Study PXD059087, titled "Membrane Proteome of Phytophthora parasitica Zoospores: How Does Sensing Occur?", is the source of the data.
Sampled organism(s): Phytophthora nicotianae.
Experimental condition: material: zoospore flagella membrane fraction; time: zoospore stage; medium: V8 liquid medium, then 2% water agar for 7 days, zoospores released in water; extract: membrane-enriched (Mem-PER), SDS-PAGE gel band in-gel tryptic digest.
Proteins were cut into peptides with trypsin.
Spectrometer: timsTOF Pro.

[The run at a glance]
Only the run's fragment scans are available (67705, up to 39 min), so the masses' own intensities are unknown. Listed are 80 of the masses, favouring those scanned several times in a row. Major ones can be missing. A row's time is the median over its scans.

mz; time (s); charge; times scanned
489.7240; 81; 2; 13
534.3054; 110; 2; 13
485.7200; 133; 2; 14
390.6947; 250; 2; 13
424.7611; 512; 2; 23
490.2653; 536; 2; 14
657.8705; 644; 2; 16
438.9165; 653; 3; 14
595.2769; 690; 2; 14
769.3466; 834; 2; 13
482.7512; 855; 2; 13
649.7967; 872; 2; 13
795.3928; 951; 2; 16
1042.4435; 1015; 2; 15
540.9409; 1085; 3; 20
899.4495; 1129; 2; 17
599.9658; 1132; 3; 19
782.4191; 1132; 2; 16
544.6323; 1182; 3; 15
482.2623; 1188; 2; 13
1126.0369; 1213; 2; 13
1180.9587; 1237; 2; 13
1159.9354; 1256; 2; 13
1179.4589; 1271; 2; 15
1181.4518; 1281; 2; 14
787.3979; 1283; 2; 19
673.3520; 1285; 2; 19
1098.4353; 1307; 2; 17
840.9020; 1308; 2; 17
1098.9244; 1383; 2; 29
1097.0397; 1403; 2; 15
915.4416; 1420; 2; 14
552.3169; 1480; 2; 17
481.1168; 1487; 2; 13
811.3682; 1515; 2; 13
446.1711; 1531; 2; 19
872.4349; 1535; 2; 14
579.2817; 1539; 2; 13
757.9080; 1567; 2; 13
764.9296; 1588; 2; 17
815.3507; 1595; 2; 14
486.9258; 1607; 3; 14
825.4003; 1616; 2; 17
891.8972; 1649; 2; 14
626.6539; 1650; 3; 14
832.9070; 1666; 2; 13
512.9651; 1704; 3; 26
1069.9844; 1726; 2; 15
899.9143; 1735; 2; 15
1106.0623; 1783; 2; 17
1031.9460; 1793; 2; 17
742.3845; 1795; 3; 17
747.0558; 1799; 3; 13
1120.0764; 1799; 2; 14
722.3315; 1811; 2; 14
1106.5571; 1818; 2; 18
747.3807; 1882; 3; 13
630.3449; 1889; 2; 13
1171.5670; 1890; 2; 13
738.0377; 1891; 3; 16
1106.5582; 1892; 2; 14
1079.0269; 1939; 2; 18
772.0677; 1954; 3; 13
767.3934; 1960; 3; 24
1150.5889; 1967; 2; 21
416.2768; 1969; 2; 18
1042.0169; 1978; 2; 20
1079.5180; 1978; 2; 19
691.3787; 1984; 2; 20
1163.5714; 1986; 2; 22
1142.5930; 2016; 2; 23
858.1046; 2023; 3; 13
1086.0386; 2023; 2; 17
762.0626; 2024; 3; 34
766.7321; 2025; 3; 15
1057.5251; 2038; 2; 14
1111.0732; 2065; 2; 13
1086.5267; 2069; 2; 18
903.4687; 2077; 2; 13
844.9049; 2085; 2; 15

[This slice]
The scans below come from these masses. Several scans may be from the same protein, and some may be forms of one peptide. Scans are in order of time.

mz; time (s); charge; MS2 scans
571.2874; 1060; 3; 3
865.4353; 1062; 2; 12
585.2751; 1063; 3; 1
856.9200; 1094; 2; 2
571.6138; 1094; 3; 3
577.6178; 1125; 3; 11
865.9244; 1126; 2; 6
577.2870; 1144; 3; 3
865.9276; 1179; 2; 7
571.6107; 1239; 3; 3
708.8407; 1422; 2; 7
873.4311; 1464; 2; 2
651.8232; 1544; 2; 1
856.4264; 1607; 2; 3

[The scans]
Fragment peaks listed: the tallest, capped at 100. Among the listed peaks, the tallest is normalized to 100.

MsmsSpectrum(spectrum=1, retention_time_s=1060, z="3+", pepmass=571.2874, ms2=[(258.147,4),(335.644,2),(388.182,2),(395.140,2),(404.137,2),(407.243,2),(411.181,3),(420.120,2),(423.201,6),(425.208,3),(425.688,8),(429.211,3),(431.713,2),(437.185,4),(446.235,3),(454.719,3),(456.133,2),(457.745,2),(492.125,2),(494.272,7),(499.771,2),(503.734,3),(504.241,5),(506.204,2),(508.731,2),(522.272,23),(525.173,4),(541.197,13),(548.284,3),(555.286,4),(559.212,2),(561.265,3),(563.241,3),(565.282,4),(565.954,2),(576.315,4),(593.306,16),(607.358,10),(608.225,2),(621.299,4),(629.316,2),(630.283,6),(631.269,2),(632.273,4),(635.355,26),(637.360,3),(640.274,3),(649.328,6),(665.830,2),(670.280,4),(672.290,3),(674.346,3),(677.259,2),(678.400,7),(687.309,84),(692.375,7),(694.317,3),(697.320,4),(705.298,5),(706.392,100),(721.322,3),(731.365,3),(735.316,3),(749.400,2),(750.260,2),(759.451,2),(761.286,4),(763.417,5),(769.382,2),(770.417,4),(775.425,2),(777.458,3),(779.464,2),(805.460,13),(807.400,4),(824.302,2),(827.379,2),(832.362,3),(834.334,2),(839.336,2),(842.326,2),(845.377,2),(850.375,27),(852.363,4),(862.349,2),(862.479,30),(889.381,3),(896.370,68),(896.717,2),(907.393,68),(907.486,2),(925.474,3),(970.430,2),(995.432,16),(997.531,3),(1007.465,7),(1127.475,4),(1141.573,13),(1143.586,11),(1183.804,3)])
Possible peptides:
1) LDHGVLAVGYGS[Dehydrated]DNGQK	75%
2) LDHGVLAVGYGSD[Dehydrated]NGQK	15%
Ions assigned, taking the likeliest candidate:
* 258.15 = y2-NH3
* 335.64 = y7-NH3++
* 407.24 = int(HGVL)
* 423.20 = b4
* 425.69 = y8++
* 429.21 = y4-NH3
* 446.24 = y4
* 494.27 = a5
* 503.73 = y10++
* 522.27 = b5
* 561.27 = y5
* 565.28 = prec-H2O+++
* 607.36 = a6
* 630.28 = y6
* 635.36 = b6
* 670.28 = y7-NH3
* 678.40 = a7
* 687.31 = y7
* 706.39 = b7
* 805.46 = b8
* 832.36 = y8-H2O
* 850.38 = y8
* 862.48 = b9
* 889.38 = y9-H2O
* 907.39 = y9

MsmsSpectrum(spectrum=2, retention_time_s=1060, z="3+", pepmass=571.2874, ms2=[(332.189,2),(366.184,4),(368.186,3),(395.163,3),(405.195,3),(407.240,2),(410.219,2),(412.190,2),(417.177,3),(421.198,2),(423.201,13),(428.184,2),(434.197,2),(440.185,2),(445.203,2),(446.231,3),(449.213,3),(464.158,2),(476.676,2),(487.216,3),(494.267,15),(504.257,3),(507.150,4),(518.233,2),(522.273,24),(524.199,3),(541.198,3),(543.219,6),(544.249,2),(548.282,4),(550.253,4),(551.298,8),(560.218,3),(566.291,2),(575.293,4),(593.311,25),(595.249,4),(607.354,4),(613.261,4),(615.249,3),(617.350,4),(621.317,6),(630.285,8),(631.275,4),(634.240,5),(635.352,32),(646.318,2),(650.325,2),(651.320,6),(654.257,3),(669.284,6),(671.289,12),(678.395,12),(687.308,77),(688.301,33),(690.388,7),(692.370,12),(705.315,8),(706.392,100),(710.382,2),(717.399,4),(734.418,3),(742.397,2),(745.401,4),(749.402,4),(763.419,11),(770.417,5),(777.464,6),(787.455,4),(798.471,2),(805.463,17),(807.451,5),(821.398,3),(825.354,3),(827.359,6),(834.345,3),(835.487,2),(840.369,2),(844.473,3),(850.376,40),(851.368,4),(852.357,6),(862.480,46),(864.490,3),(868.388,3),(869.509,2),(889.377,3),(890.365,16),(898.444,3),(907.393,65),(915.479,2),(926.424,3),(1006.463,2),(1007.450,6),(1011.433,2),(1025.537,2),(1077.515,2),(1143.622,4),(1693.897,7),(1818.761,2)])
Possible peptides:
1) LDHGVLAVGYGSD[Dehydrated]NGQK	60%
2) LDHGVLAVGYGS[Dehydrated]DNGQK	25%
Ions assigned, taking the likeliest candidate:
* 332.19 = y3
* 366.18 = b3
* 405.20 = b4-H2O
* 407.24 = int(HGVL)
* 417.18 = y8-NH3++
* 423.20 = b4
* 446.23 = y4
* 504.26 = b5-H2O
* 522.27 = b5
* 607.35 = a6
* 613.26 = y6-NH3
* 617.35 = b6-H2O
* 630.29 = y6
* 635.35 = b6
* 669.28 = y7-H2O
* 678.40 = a7
* 687.31 = y7
* 706.39 = b7
* 777.46 = a8
* 787.46 = b8-H2O
* 805.46 = b8
* 844.47 = b9-H2O
* 850.38 = y8
* 862.48 = b9
* 889.38 = y9-H2O
* 890.37 = y9-NH3
* 907.39 = y9
* 1006.46 = y10
* 1025.54 = b10
* 1077.52 = y11

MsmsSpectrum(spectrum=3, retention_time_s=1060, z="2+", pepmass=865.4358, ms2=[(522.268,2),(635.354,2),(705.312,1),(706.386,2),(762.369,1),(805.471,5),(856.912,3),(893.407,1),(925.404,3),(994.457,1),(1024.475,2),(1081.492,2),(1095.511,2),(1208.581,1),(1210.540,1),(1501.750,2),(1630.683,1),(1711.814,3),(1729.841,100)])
Possible peptides:
1) LDHGVLAVGYGSDNGQK	90%
Ions assigned:
* 522.27 = b5
* 635.35 = b6
* 705.31 = y7
* 706.39 = b7
* 805.47 = b8
* 856.91 = prec-NH3++
* 925.40 = y9
* 1024.48 = y10
* 1095.51 = y11
* 1208.58 = y12
* 1501.75 = y15
Probable second peptide in the scan: VYADAESTMDASAAEAK, charge 2, m/z 865.38; its peaks: y8 762.37, y9 893.41, y10 994.46, y11 1081.49

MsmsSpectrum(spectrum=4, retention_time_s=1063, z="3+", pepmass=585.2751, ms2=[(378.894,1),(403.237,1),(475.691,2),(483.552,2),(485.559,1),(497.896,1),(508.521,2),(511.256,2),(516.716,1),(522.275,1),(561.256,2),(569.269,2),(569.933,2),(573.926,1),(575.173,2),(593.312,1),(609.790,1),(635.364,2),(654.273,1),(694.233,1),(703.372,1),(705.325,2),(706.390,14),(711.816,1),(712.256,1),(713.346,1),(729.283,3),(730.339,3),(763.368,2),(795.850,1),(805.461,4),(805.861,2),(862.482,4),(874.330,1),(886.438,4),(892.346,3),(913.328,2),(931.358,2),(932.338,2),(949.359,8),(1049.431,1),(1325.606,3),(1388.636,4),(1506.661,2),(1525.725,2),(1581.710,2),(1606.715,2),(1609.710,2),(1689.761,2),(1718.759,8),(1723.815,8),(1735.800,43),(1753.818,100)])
Against scan 3, this peptide measures about 23.95 Da heavier. The peaks in common include scan 3's b5, b6, b7 and b8. Moved by the same mass: that scan's y9 to 949.36, y15 to 1525.73.
Possible peptides:
1) LDHGVLAVGYGSDNGQK with an aluminium ion in place of three protons (+23.958 Da) (unlocalised)	90%
Ions assigned:
* 403.24 = b8++
* 522.28 = b5
* 635.36 = b6
* 706.39 = b7
* 711.82 = b14++
* 712.26 = y7-NH3
* 729.28 = y7
* 763.37 = y15++
* 795.85 = b16-NH3++
* 805.46 = b8
* 862.48 = b9
* 874.33 = y8-H2O
* 892.35 = y8
* 931.36 = y9-H2O
* 932.34 = y9-NH3
* 949.36 = y9
* 1388.64 = y14
* 1525.73 = y15
* 1753.82 = prec

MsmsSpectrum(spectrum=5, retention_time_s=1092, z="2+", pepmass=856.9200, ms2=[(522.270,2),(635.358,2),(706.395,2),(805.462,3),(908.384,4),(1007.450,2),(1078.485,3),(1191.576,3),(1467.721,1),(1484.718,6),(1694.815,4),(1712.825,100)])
Possible peptides:
1) LDHGVLAVGYGSDN[Ammonia-loss]GQK	25%
2) LDHGVLAVGYGSDNGQ[Ammonia-loss]K	10%
3) something else	65%
Ions assigned, taking the likeliest candidate:
* 522.27 = b5
* 635.36 = b6
* 706.40 = b7
* 805.46 = b8
* 908.38 = y9
* 1007.45 = y10
* 1078.49 = y11
* 1191.58 = y12
* 1484.72 = y15
* 1712.83 = prec

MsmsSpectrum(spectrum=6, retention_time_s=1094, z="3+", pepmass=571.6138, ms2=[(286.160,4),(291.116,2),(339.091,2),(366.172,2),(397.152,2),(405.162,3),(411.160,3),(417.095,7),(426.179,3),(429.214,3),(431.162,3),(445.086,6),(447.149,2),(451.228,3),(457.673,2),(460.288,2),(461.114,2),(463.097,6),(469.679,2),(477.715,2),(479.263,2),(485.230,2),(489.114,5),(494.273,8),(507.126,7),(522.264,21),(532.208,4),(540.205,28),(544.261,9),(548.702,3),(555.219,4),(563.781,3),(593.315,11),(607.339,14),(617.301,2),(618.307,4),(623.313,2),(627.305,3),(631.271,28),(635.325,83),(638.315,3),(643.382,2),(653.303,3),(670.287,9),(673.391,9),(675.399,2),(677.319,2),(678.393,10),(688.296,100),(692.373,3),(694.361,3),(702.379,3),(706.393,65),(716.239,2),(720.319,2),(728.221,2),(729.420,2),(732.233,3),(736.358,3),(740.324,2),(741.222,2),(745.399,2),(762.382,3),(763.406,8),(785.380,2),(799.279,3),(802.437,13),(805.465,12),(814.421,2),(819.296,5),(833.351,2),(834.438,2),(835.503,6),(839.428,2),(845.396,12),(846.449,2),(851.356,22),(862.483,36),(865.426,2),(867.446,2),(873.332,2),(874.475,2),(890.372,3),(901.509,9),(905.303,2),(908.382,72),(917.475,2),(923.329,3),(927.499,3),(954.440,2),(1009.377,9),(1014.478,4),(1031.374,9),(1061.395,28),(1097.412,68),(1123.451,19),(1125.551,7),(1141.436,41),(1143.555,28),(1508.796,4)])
Possible peptides:
1) LDHGVLAVGYGSDN[Ammonia-loss]GQK	40%
2) LDHGVLAVGYGSDNGQ[Ammonia-loss]K	25%
3) something else	35%
Ions assigned, taking the likeliest candidate:
* 366.17 = b3
* 426.18 = y8++
* 429.21 = y4
* 494.27 = a5
* 522.26 = b5
* 631.27 = y6
* 670.29 = y7-H2O
* 678.39 = a7
* 688.30 = y7
* 706.39 = b7
* 805.47 = b8
* 833.35 = y8-H2O
* 851.36 = y8
* 862.48 = b9
* 890.37 = y9-H2O
* 908.38 = y9

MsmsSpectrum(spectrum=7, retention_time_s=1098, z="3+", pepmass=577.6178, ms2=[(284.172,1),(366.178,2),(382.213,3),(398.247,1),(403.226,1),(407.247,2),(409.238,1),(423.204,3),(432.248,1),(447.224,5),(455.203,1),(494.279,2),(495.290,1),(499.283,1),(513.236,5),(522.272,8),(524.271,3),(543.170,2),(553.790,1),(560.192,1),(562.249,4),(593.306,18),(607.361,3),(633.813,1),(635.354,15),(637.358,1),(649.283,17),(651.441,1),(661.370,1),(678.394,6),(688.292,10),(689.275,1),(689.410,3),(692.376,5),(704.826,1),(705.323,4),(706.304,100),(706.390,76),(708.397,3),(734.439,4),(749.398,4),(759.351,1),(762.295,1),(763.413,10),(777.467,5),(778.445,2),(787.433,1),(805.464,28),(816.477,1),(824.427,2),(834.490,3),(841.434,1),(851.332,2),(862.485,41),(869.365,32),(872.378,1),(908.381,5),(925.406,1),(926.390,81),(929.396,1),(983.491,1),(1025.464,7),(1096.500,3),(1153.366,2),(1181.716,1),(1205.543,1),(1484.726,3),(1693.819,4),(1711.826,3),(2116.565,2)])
Compared with scan 3, the neutral mass is about 0.97 Da heavier. Shared peaks include that scan's b5, b6, b7 and b8. Moved by the same mass: that scan's y9 to 926.39, y10 to 1025.46, y11 to 1096.50.
Possible peptides:
1) LDHGVLAVGYGSDN[Deamidated]GQK	80%
2) LDHGVLAVGYGSDNGQ[Deamidated]K	15%
Ions assigned, taking the likeliest candidate:
* 366.18 = b3
* 423.20 = b4
* 447.22 = y4
* 494.28 = a5
* 513.24 = y10++
* 522.27 = b5
* 562.25 = y5
* 607.36 = a6
* 633.81 = b13-H2O++
* 635.35 = b6
* 649.28 = y6
* 678.39 = a7
* 688.29 = y7-H2O
* 689.28 = y7-NH3
* 706.30 = y7
* 706.39 = b7
* 777.47 = a8
* 805.46 = b8
* 834.49 = a9
* 862.49 = b9
* 869.37 = y8
* 908.38 = y9-H2O
* 926.39 = y9
* 1025.46 = y10
* 1096.50 = y11
* 1484.73 = y15-H2O

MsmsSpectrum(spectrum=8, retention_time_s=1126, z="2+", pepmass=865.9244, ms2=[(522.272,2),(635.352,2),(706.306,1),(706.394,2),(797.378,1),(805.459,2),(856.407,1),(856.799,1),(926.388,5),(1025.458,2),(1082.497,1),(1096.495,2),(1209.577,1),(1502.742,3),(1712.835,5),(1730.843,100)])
Compared with scan 3, this peptide measures about 0.98 Da heavier. Recurring here: that scan's b5, b6, b7 and b8. Shifted by that mass: that scan's y7 to 706.31, y9 to 926.39, y10 to 1025.46, y11 to 1096.50, y12 to 1209.58.
Possible peptides:
1) LDHGVLAVGYGSDN[Deamidated]GQK	65%
2) LDHGVLAVGYGSDNGQ[Deamidated]K	15%
3) something else	20%
Ions assigned, taking the likeliest candidate:
* 522.27 = b5
* 635.35 = b6
* 706.31 = y7
* 706.39 = b7
* 805.46 = b8
* 926.39 = y9
* 1025.46 = y10
* 1096.50 = y11
* 1209.58 = y12
* 1502.74 = y15
* 1730.84 = prec

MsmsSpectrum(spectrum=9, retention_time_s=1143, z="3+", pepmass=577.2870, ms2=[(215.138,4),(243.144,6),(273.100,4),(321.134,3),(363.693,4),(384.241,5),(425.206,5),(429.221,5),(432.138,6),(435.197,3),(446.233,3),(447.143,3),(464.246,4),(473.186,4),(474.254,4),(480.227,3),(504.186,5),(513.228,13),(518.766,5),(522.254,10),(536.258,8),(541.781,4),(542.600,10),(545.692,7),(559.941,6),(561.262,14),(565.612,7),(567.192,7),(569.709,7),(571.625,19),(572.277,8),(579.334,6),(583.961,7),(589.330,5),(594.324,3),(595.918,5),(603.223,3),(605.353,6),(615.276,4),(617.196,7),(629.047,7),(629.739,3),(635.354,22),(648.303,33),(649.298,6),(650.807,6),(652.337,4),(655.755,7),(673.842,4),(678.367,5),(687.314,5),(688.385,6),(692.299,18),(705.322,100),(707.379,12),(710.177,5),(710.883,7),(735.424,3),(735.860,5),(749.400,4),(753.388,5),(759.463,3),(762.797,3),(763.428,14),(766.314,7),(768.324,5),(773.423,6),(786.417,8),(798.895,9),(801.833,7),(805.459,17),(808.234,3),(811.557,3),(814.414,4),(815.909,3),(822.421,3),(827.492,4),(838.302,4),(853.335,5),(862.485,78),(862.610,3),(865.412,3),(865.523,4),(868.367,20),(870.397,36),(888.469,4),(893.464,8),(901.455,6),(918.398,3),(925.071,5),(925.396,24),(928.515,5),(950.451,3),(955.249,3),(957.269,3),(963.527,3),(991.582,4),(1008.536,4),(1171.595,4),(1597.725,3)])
Same neutral mass as scan 3, at another charge. The peaks in common include that scan's b6, b8, y7 and y9.
Possible peptides:
1) LDHGVLAVGYGSDNGQK	90%
Ions assigned:
* 446.23 = y4
* 541.78 = b11++
* 561.26 = y5
* 635.35 = b6
* 648.30 = y6
* 673.84 = y14-H2O++
* 687.31 = y7-H2O
* 688.39 = b7-H2O
* 705.32 = y7
* 805.46 = b8
* 862.49 = b9
* 868.37 = y8
* 925.40 = y9

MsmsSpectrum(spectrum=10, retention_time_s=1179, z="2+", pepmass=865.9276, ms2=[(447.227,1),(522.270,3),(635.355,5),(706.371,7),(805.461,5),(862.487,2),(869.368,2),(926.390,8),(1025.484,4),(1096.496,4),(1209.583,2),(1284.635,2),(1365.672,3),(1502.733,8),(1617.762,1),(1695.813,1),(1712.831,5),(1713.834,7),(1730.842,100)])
Against scan 3, the neutral mass is about 0.98 Da heavier. Recurring here: scan 3's b5, b6 and b8. Shifted by that mass: scan 3's y9 to 926.39, y11 to 1096.50, y12 to 1209.58, y15 to 1502.73.
Possible peptides:
1) LDHGVLAVGYGSDN[Deamidated]GQK	80%
2) LDHGVLAVGYGSDNGQ[Deamidated]K	20%
Ions assigned, taking the likeliest candidate:
* 447.23 = y4
* 522.27 = b5
* 635.36 = b6
* 805.46 = b8
* 862.49 = b9
* 869.37 = y8
* 926.39 = y9
* 1096.50 = y11
* 1209.58 = y12
* 1284.64 = b13
* 1365.67 = y14
* 1502.73 = y15
* 1617.76 = y16
* 1730.84 = prec

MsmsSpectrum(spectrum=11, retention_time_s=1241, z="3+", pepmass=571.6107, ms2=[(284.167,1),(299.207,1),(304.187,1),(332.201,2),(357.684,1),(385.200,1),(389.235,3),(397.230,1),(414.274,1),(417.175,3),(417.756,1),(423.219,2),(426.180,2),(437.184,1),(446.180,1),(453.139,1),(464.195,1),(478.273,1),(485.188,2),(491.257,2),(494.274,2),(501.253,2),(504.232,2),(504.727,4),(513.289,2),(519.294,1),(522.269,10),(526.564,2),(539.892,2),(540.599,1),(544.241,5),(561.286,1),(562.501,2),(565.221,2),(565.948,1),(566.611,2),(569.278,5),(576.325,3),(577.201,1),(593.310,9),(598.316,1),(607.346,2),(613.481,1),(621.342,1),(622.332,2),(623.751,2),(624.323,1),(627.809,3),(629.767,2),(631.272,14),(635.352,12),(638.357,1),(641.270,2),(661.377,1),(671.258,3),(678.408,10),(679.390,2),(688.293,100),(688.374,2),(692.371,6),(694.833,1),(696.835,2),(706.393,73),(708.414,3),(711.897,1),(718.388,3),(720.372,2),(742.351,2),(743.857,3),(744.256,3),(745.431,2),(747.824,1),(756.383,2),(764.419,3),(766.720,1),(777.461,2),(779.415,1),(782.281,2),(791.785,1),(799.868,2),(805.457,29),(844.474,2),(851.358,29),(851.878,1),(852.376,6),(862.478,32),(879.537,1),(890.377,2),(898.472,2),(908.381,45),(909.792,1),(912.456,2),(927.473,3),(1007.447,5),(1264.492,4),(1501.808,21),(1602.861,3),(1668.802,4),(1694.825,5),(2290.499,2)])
Against scan 9, the neutral mass is about 17.03 Da lighter. Recurring here: that scan's b6, b8 and b9. Shifted by that mass: scan 9's y5 to 544.24, y6 to 631.27, y7 to 688.29, y8 to 851.36, y9 to 908.38.
Possible peptides:
1) LDHGVLAVGYGSDN[Ammonia-loss]GQK	60%
2) LDHGVLAVGYGSDNGQ[Ammonia-loss]K	10%
3) something else	30%
Ions assigned, taking the likeliest candidate:
* 417.18 = y8-H2O++
* 426.18 = y8++
* 446.18 = y9-NH3++
* 494.27 = a5
* 504.23 = y10++
* 522.27 = b5
* 544.24 = y5
* 565.95 = prec-NH3+++
* 631.27 = y6
* 635.35 = b6
* 671.26 = y7-NH3
* 688.29 = y7
* 688.37 = b7-H2O
* 706.39 = b7
* 777.46 = a8
* 805.46 = b8
* 844.47 = b9-H2O
* 851.36 = y8
* 862.48 = b9
* 890.38 = y9-H2O
* 908.38 = y9
* 1007.45 = y10

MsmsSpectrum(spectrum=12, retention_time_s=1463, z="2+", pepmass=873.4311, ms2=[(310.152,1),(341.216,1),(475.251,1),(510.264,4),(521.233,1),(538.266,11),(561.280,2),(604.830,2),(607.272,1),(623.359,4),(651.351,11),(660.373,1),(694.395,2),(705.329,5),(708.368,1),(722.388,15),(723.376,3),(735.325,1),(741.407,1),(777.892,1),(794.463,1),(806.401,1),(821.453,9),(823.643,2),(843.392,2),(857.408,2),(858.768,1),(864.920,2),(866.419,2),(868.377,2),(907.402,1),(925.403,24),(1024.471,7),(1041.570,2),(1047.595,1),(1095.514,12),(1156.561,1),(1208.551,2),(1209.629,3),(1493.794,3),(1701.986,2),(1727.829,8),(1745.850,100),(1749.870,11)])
Possible peptides:
1) LDH[Oxidation]GVLAVGYGSDNGQK	35%
2) something else	65%
Ions assigned:
* 310.15 = int(H[Oxidation]GV)
* 538.27 = b5
* 623.36 = a6
* 651.35 = b6
* 694.40 = a7
* 705.33 = y7
* 722.39 = b7
* 821.45 = b8
* 864.92 = prec-NH3++
* 868.38 = y8
* 907.40 = y9-H2O
* 925.40 = y9
* 1024.47 = y10
* 1095.51 = y11
* 1745.85 = prec

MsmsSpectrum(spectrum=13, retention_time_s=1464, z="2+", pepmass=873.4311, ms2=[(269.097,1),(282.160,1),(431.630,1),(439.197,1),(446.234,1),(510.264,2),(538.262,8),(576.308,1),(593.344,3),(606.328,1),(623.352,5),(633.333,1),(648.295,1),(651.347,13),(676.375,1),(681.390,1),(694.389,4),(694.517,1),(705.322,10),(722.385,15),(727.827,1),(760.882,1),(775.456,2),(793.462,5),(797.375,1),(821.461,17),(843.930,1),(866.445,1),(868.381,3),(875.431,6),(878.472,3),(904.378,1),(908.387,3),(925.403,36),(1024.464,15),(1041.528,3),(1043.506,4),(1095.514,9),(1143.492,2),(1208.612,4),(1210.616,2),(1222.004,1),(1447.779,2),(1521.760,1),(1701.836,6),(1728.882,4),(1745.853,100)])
Compared with scan 3, this peptide measures about 15.99 Da heavier. The peaks in common include that scan's y7, y9, y10 and y11. Moved by the same mass: that scan's b5 to 538.26, b6 to 651.35, b7 to 722.39, b8 to 821.46.
Possible peptides:
1) LDH[Oxidation]GVLAVGYGSDNGQK	70%
2) something else	30%
Ions assigned:
* 439.20 = b4
* 446.23 = y4
* 510.26 = a5
* 538.26 = b5
* 623.35 = a6
* 633.33 = b6-H2O
* 648.30 = y6
* 651.35 = b6
* 694.39 = a7
* 705.32 = y7
* 722.39 = b7
* 727.83 = b15-NH3++
* 793.46 = a8
* 821.46 = b8
* 868.38 = y8
* 878.47 = b9
* 908.39 = y9-NH3
* 925.40 = y9
* 1024.46 = y10
* 1041.53 = b10
* 1095.51 = y11
* 1208.61 = y12
* 1745.85 = prec

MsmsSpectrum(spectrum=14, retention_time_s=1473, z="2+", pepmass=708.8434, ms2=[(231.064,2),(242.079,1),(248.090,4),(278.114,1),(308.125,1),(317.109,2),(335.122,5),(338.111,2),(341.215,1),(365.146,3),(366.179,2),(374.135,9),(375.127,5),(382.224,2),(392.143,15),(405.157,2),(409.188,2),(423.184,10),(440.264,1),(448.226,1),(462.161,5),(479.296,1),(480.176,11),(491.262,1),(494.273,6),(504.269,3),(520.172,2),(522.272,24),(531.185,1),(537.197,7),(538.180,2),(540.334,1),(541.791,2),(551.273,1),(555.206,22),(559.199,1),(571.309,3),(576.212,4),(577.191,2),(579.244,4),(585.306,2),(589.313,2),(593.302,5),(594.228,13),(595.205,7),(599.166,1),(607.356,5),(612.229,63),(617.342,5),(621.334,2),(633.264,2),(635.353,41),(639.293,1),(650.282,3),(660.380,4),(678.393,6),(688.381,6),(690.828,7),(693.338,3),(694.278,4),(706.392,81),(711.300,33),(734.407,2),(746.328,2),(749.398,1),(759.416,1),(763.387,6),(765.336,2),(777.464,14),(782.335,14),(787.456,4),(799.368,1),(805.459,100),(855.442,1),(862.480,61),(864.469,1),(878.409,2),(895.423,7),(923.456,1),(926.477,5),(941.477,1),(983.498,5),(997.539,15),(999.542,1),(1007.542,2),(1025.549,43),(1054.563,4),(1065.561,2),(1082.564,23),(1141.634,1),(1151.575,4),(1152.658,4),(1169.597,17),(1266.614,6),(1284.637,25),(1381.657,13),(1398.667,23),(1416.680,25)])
Compared with scan 9, the neutral mass is about 313.17 Da lighter. Shared peaks include scan 9's b6, b8, b9 and b11++. Moved by the same mass: scan 9's y5 to 248.09 (y2 here), y8 to 555.21 (y5 here), y9 to 612.23 (y6 here).
Possible peptides:
1) LDHGVLAVGYGSDN	99%
Ions assigned:
* 231.06 = y2-NH3
* 248.09 = y2
* 278.11 = int(GYG)
* 308.13 = int(YGS)
* 317.11 = y3-H2O
* 335.12 = y3
* 365.15 = int(GYGS)
* 366.18 = b3
* 374.14 = y4-H2O
* 392.14 = y4
* 409.19 = int(DHGV)
* 494.27 = a5
* 504.27 = b10-H2O++
* 522.27 = b5
* 537.20 = y5-H2O
* 538.18 = y5-NH3
* 541.79 = b11++
* 555.21 = y5
* 585.31 = b12++
* 594.23 = y6-H2O
* 595.21 = y6-NH3
* 607.36 = a6
* 612.23 = y6
* 617.34 = b6-H2O
* 635.35 = b6
* 678.39 = a7
* 688.38 = b7-H2O
* 694.28 = y7-NH3
* 706.39 = b7
* 711.30 = y7
* 777.46 = a8
* 782.34 = y8
* 787.46 = b8-H2O
* 805.46 = b8
* 862.48 = b9
* 895.42 = y9
* 1007.54 = b10-H2O
* 1025.55 = b10
* 1082.56 = b11
* 1151.58 = b12-H2O
* 1169.60 = b12
* 1266.61 = b13-H2O
* 1284.64 = b13
* 1416.68 = prec

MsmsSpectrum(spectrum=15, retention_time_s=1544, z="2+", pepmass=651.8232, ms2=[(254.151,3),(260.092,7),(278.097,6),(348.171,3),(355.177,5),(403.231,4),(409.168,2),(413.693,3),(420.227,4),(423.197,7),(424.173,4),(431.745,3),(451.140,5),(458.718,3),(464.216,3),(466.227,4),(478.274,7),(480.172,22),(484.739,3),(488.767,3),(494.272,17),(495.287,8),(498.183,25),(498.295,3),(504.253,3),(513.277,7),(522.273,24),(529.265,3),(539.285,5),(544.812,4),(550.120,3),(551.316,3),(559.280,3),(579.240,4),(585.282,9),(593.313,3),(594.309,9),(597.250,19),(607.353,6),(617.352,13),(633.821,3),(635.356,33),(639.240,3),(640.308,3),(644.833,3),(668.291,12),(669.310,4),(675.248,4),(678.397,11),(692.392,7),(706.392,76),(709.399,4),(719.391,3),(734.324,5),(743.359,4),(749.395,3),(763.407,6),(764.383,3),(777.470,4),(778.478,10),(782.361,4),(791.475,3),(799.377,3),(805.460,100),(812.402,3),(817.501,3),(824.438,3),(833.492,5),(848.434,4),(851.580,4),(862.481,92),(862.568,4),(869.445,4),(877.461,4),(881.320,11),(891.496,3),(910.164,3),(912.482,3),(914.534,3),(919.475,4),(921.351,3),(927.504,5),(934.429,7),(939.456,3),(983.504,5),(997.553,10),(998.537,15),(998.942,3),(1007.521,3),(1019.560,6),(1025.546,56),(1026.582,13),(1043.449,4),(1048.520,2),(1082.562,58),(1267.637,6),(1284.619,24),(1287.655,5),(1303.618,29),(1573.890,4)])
Against scan 14, this peptide measures about 114.04 Da lighter. Shared peaks include scan 14's b5, b6, b7, b8, b9, b10 and b11. Shifted by that mass: scan 14's y4 to 278.10 (y3 here), y6 to 498.18 (y5 here), y7 to 597.25 (y6 here), y8 to 668.29 (y7 here).
Possible peptides:
1) LDHGVLAVGYGSD	99%
Ions assigned:
* 260.09 = y3-H2O
* 278.10 = y3
* 348.17 = b3-H2O
* 403.23 = b8++
* 423.20 = b4
* 431.75 = b9++
* 480.17 = y5-H2O
* 494.27 = a5
* 498.18 = y5
* 504.25 = b5-H2O
* 513.28 = b10++
* 522.27 = b5
* 579.24 = y6-H2O
* 597.25 = y6
* 617.35 = b6-H2O
* 635.36 = b6
* 668.29 = y7
* 678.40 = a7
* 706.39 = b7
* 777.47 = a8
* 805.46 = b8
* 862.48 = b9
* 997.55 = a10
* 1007.52 = b10-H2O
* 1025.55 = b10
* 1082.56 = b11

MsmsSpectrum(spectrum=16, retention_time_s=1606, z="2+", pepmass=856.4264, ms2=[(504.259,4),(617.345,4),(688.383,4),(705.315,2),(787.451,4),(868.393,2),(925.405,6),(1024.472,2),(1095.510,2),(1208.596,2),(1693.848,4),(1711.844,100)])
Possible peptides:
1) LD[Dehydrated]HGVLAVGYGSDNGQK	35%
2) something else	65%
Ions assigned:
* 504.26 = b5
* 617.35 = b6
* 688.38 = b7
* 705.32 = y7
* 787.45 = b8
* 868.39 = y8
* 925.41 = y9
* 1024.47 = y10
* 1095.51 = y11
* 1208.60 = y12
* 1711.84 = prec

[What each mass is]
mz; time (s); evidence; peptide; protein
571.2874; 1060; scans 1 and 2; LDHGVLAVGYGS[Dehydrated]DNGQK (site uncertain); Peptidase C1A papain C-terminal domain-containing protein (W2KZW9)
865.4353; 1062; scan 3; LDHGVLAVGYGSDNGQK; Peptidase C1A papain C-terminal domain-containing protein (W2KZW9)
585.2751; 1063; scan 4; LDHGVLAVGYGSDNGQK plus an aluminium ion in place of three protons (+23.958 Da), site not determined; Peptidase C1A papain C-terminal domain-containing protein (W2KZW9)
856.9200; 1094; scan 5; LDHGVLAVGYGSDN[Ammonia-loss]GQK (only a guess); Peptidase C1A papain C-terminal domain-containing protein (W2KZW9), if the peptide is right
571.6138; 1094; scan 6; LDHGVLAVGYGSDN[Ammonia-loss]GQK (only a guess); Peptidase C1A papain C-terminal domain-containing protein (W2KZW9), if the peptide is right
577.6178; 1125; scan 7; LDHGVLAVGYGSDN[Deamidated]GQK (site uncertain); Peptidase C1A papain C-terminal domain-containing protein (W2KZW9)
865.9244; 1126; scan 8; LDHGVLAVGYGSDN[Deamidated]GQK (uncertain); Peptidase C1A papain C-terminal domain-containing protein (W2KZW9), if the peptide is right
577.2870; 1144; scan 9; LDHGVLAVGYGSDNGQK; Peptidase C1A papain C-terminal domain-containing protein (W2KZW9)
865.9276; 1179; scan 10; LDHGVLAVGYGSDN[Deamidated]GQK (site uncertain); Peptidase C1A papain C-terminal domain-containing protein (W2KZW9)
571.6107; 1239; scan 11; LDHGVLAVGYGSDN[Ammonia-loss]GQK (uncertain); Peptidase C1A papain C-terminal domain-containing protein (W2KZW9), if the peptide is right
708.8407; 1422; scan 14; LDHGVLAVGYGSDN; Peptidase C1A papain C-terminal domain-containing protein (W2KZW9)
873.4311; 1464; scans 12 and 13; LDH[Oxidation]GVLAVGYGSDNGQK (uncertain); Peptidase C1A papain C-terminal domain-containing protein (W2KZW9), if the peptide is right
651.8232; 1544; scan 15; LDHGVLAVGYGSD; Peptidase C1A papain C-terminal domain-containing protein (W2KZW9)
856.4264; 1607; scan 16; LD[Dehydrated]HGVLAVGYGSDNGQK (only a guess); Peptidase C1A papain C-terminal domain-containing protein (W2KZW9), if the peptide is right

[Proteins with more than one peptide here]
- Scans 1, 2, 3, 4, 7, 9, 10, 14 and 15: 3 peptides of Peptidase C1A papain C-terminal domain-containing protein (L917_10703, W2KZW9). These scans cover residues 273-289 of its 535 residues. Scans 5, 6, 8, 11, 12, 13 and 16 may belong here too.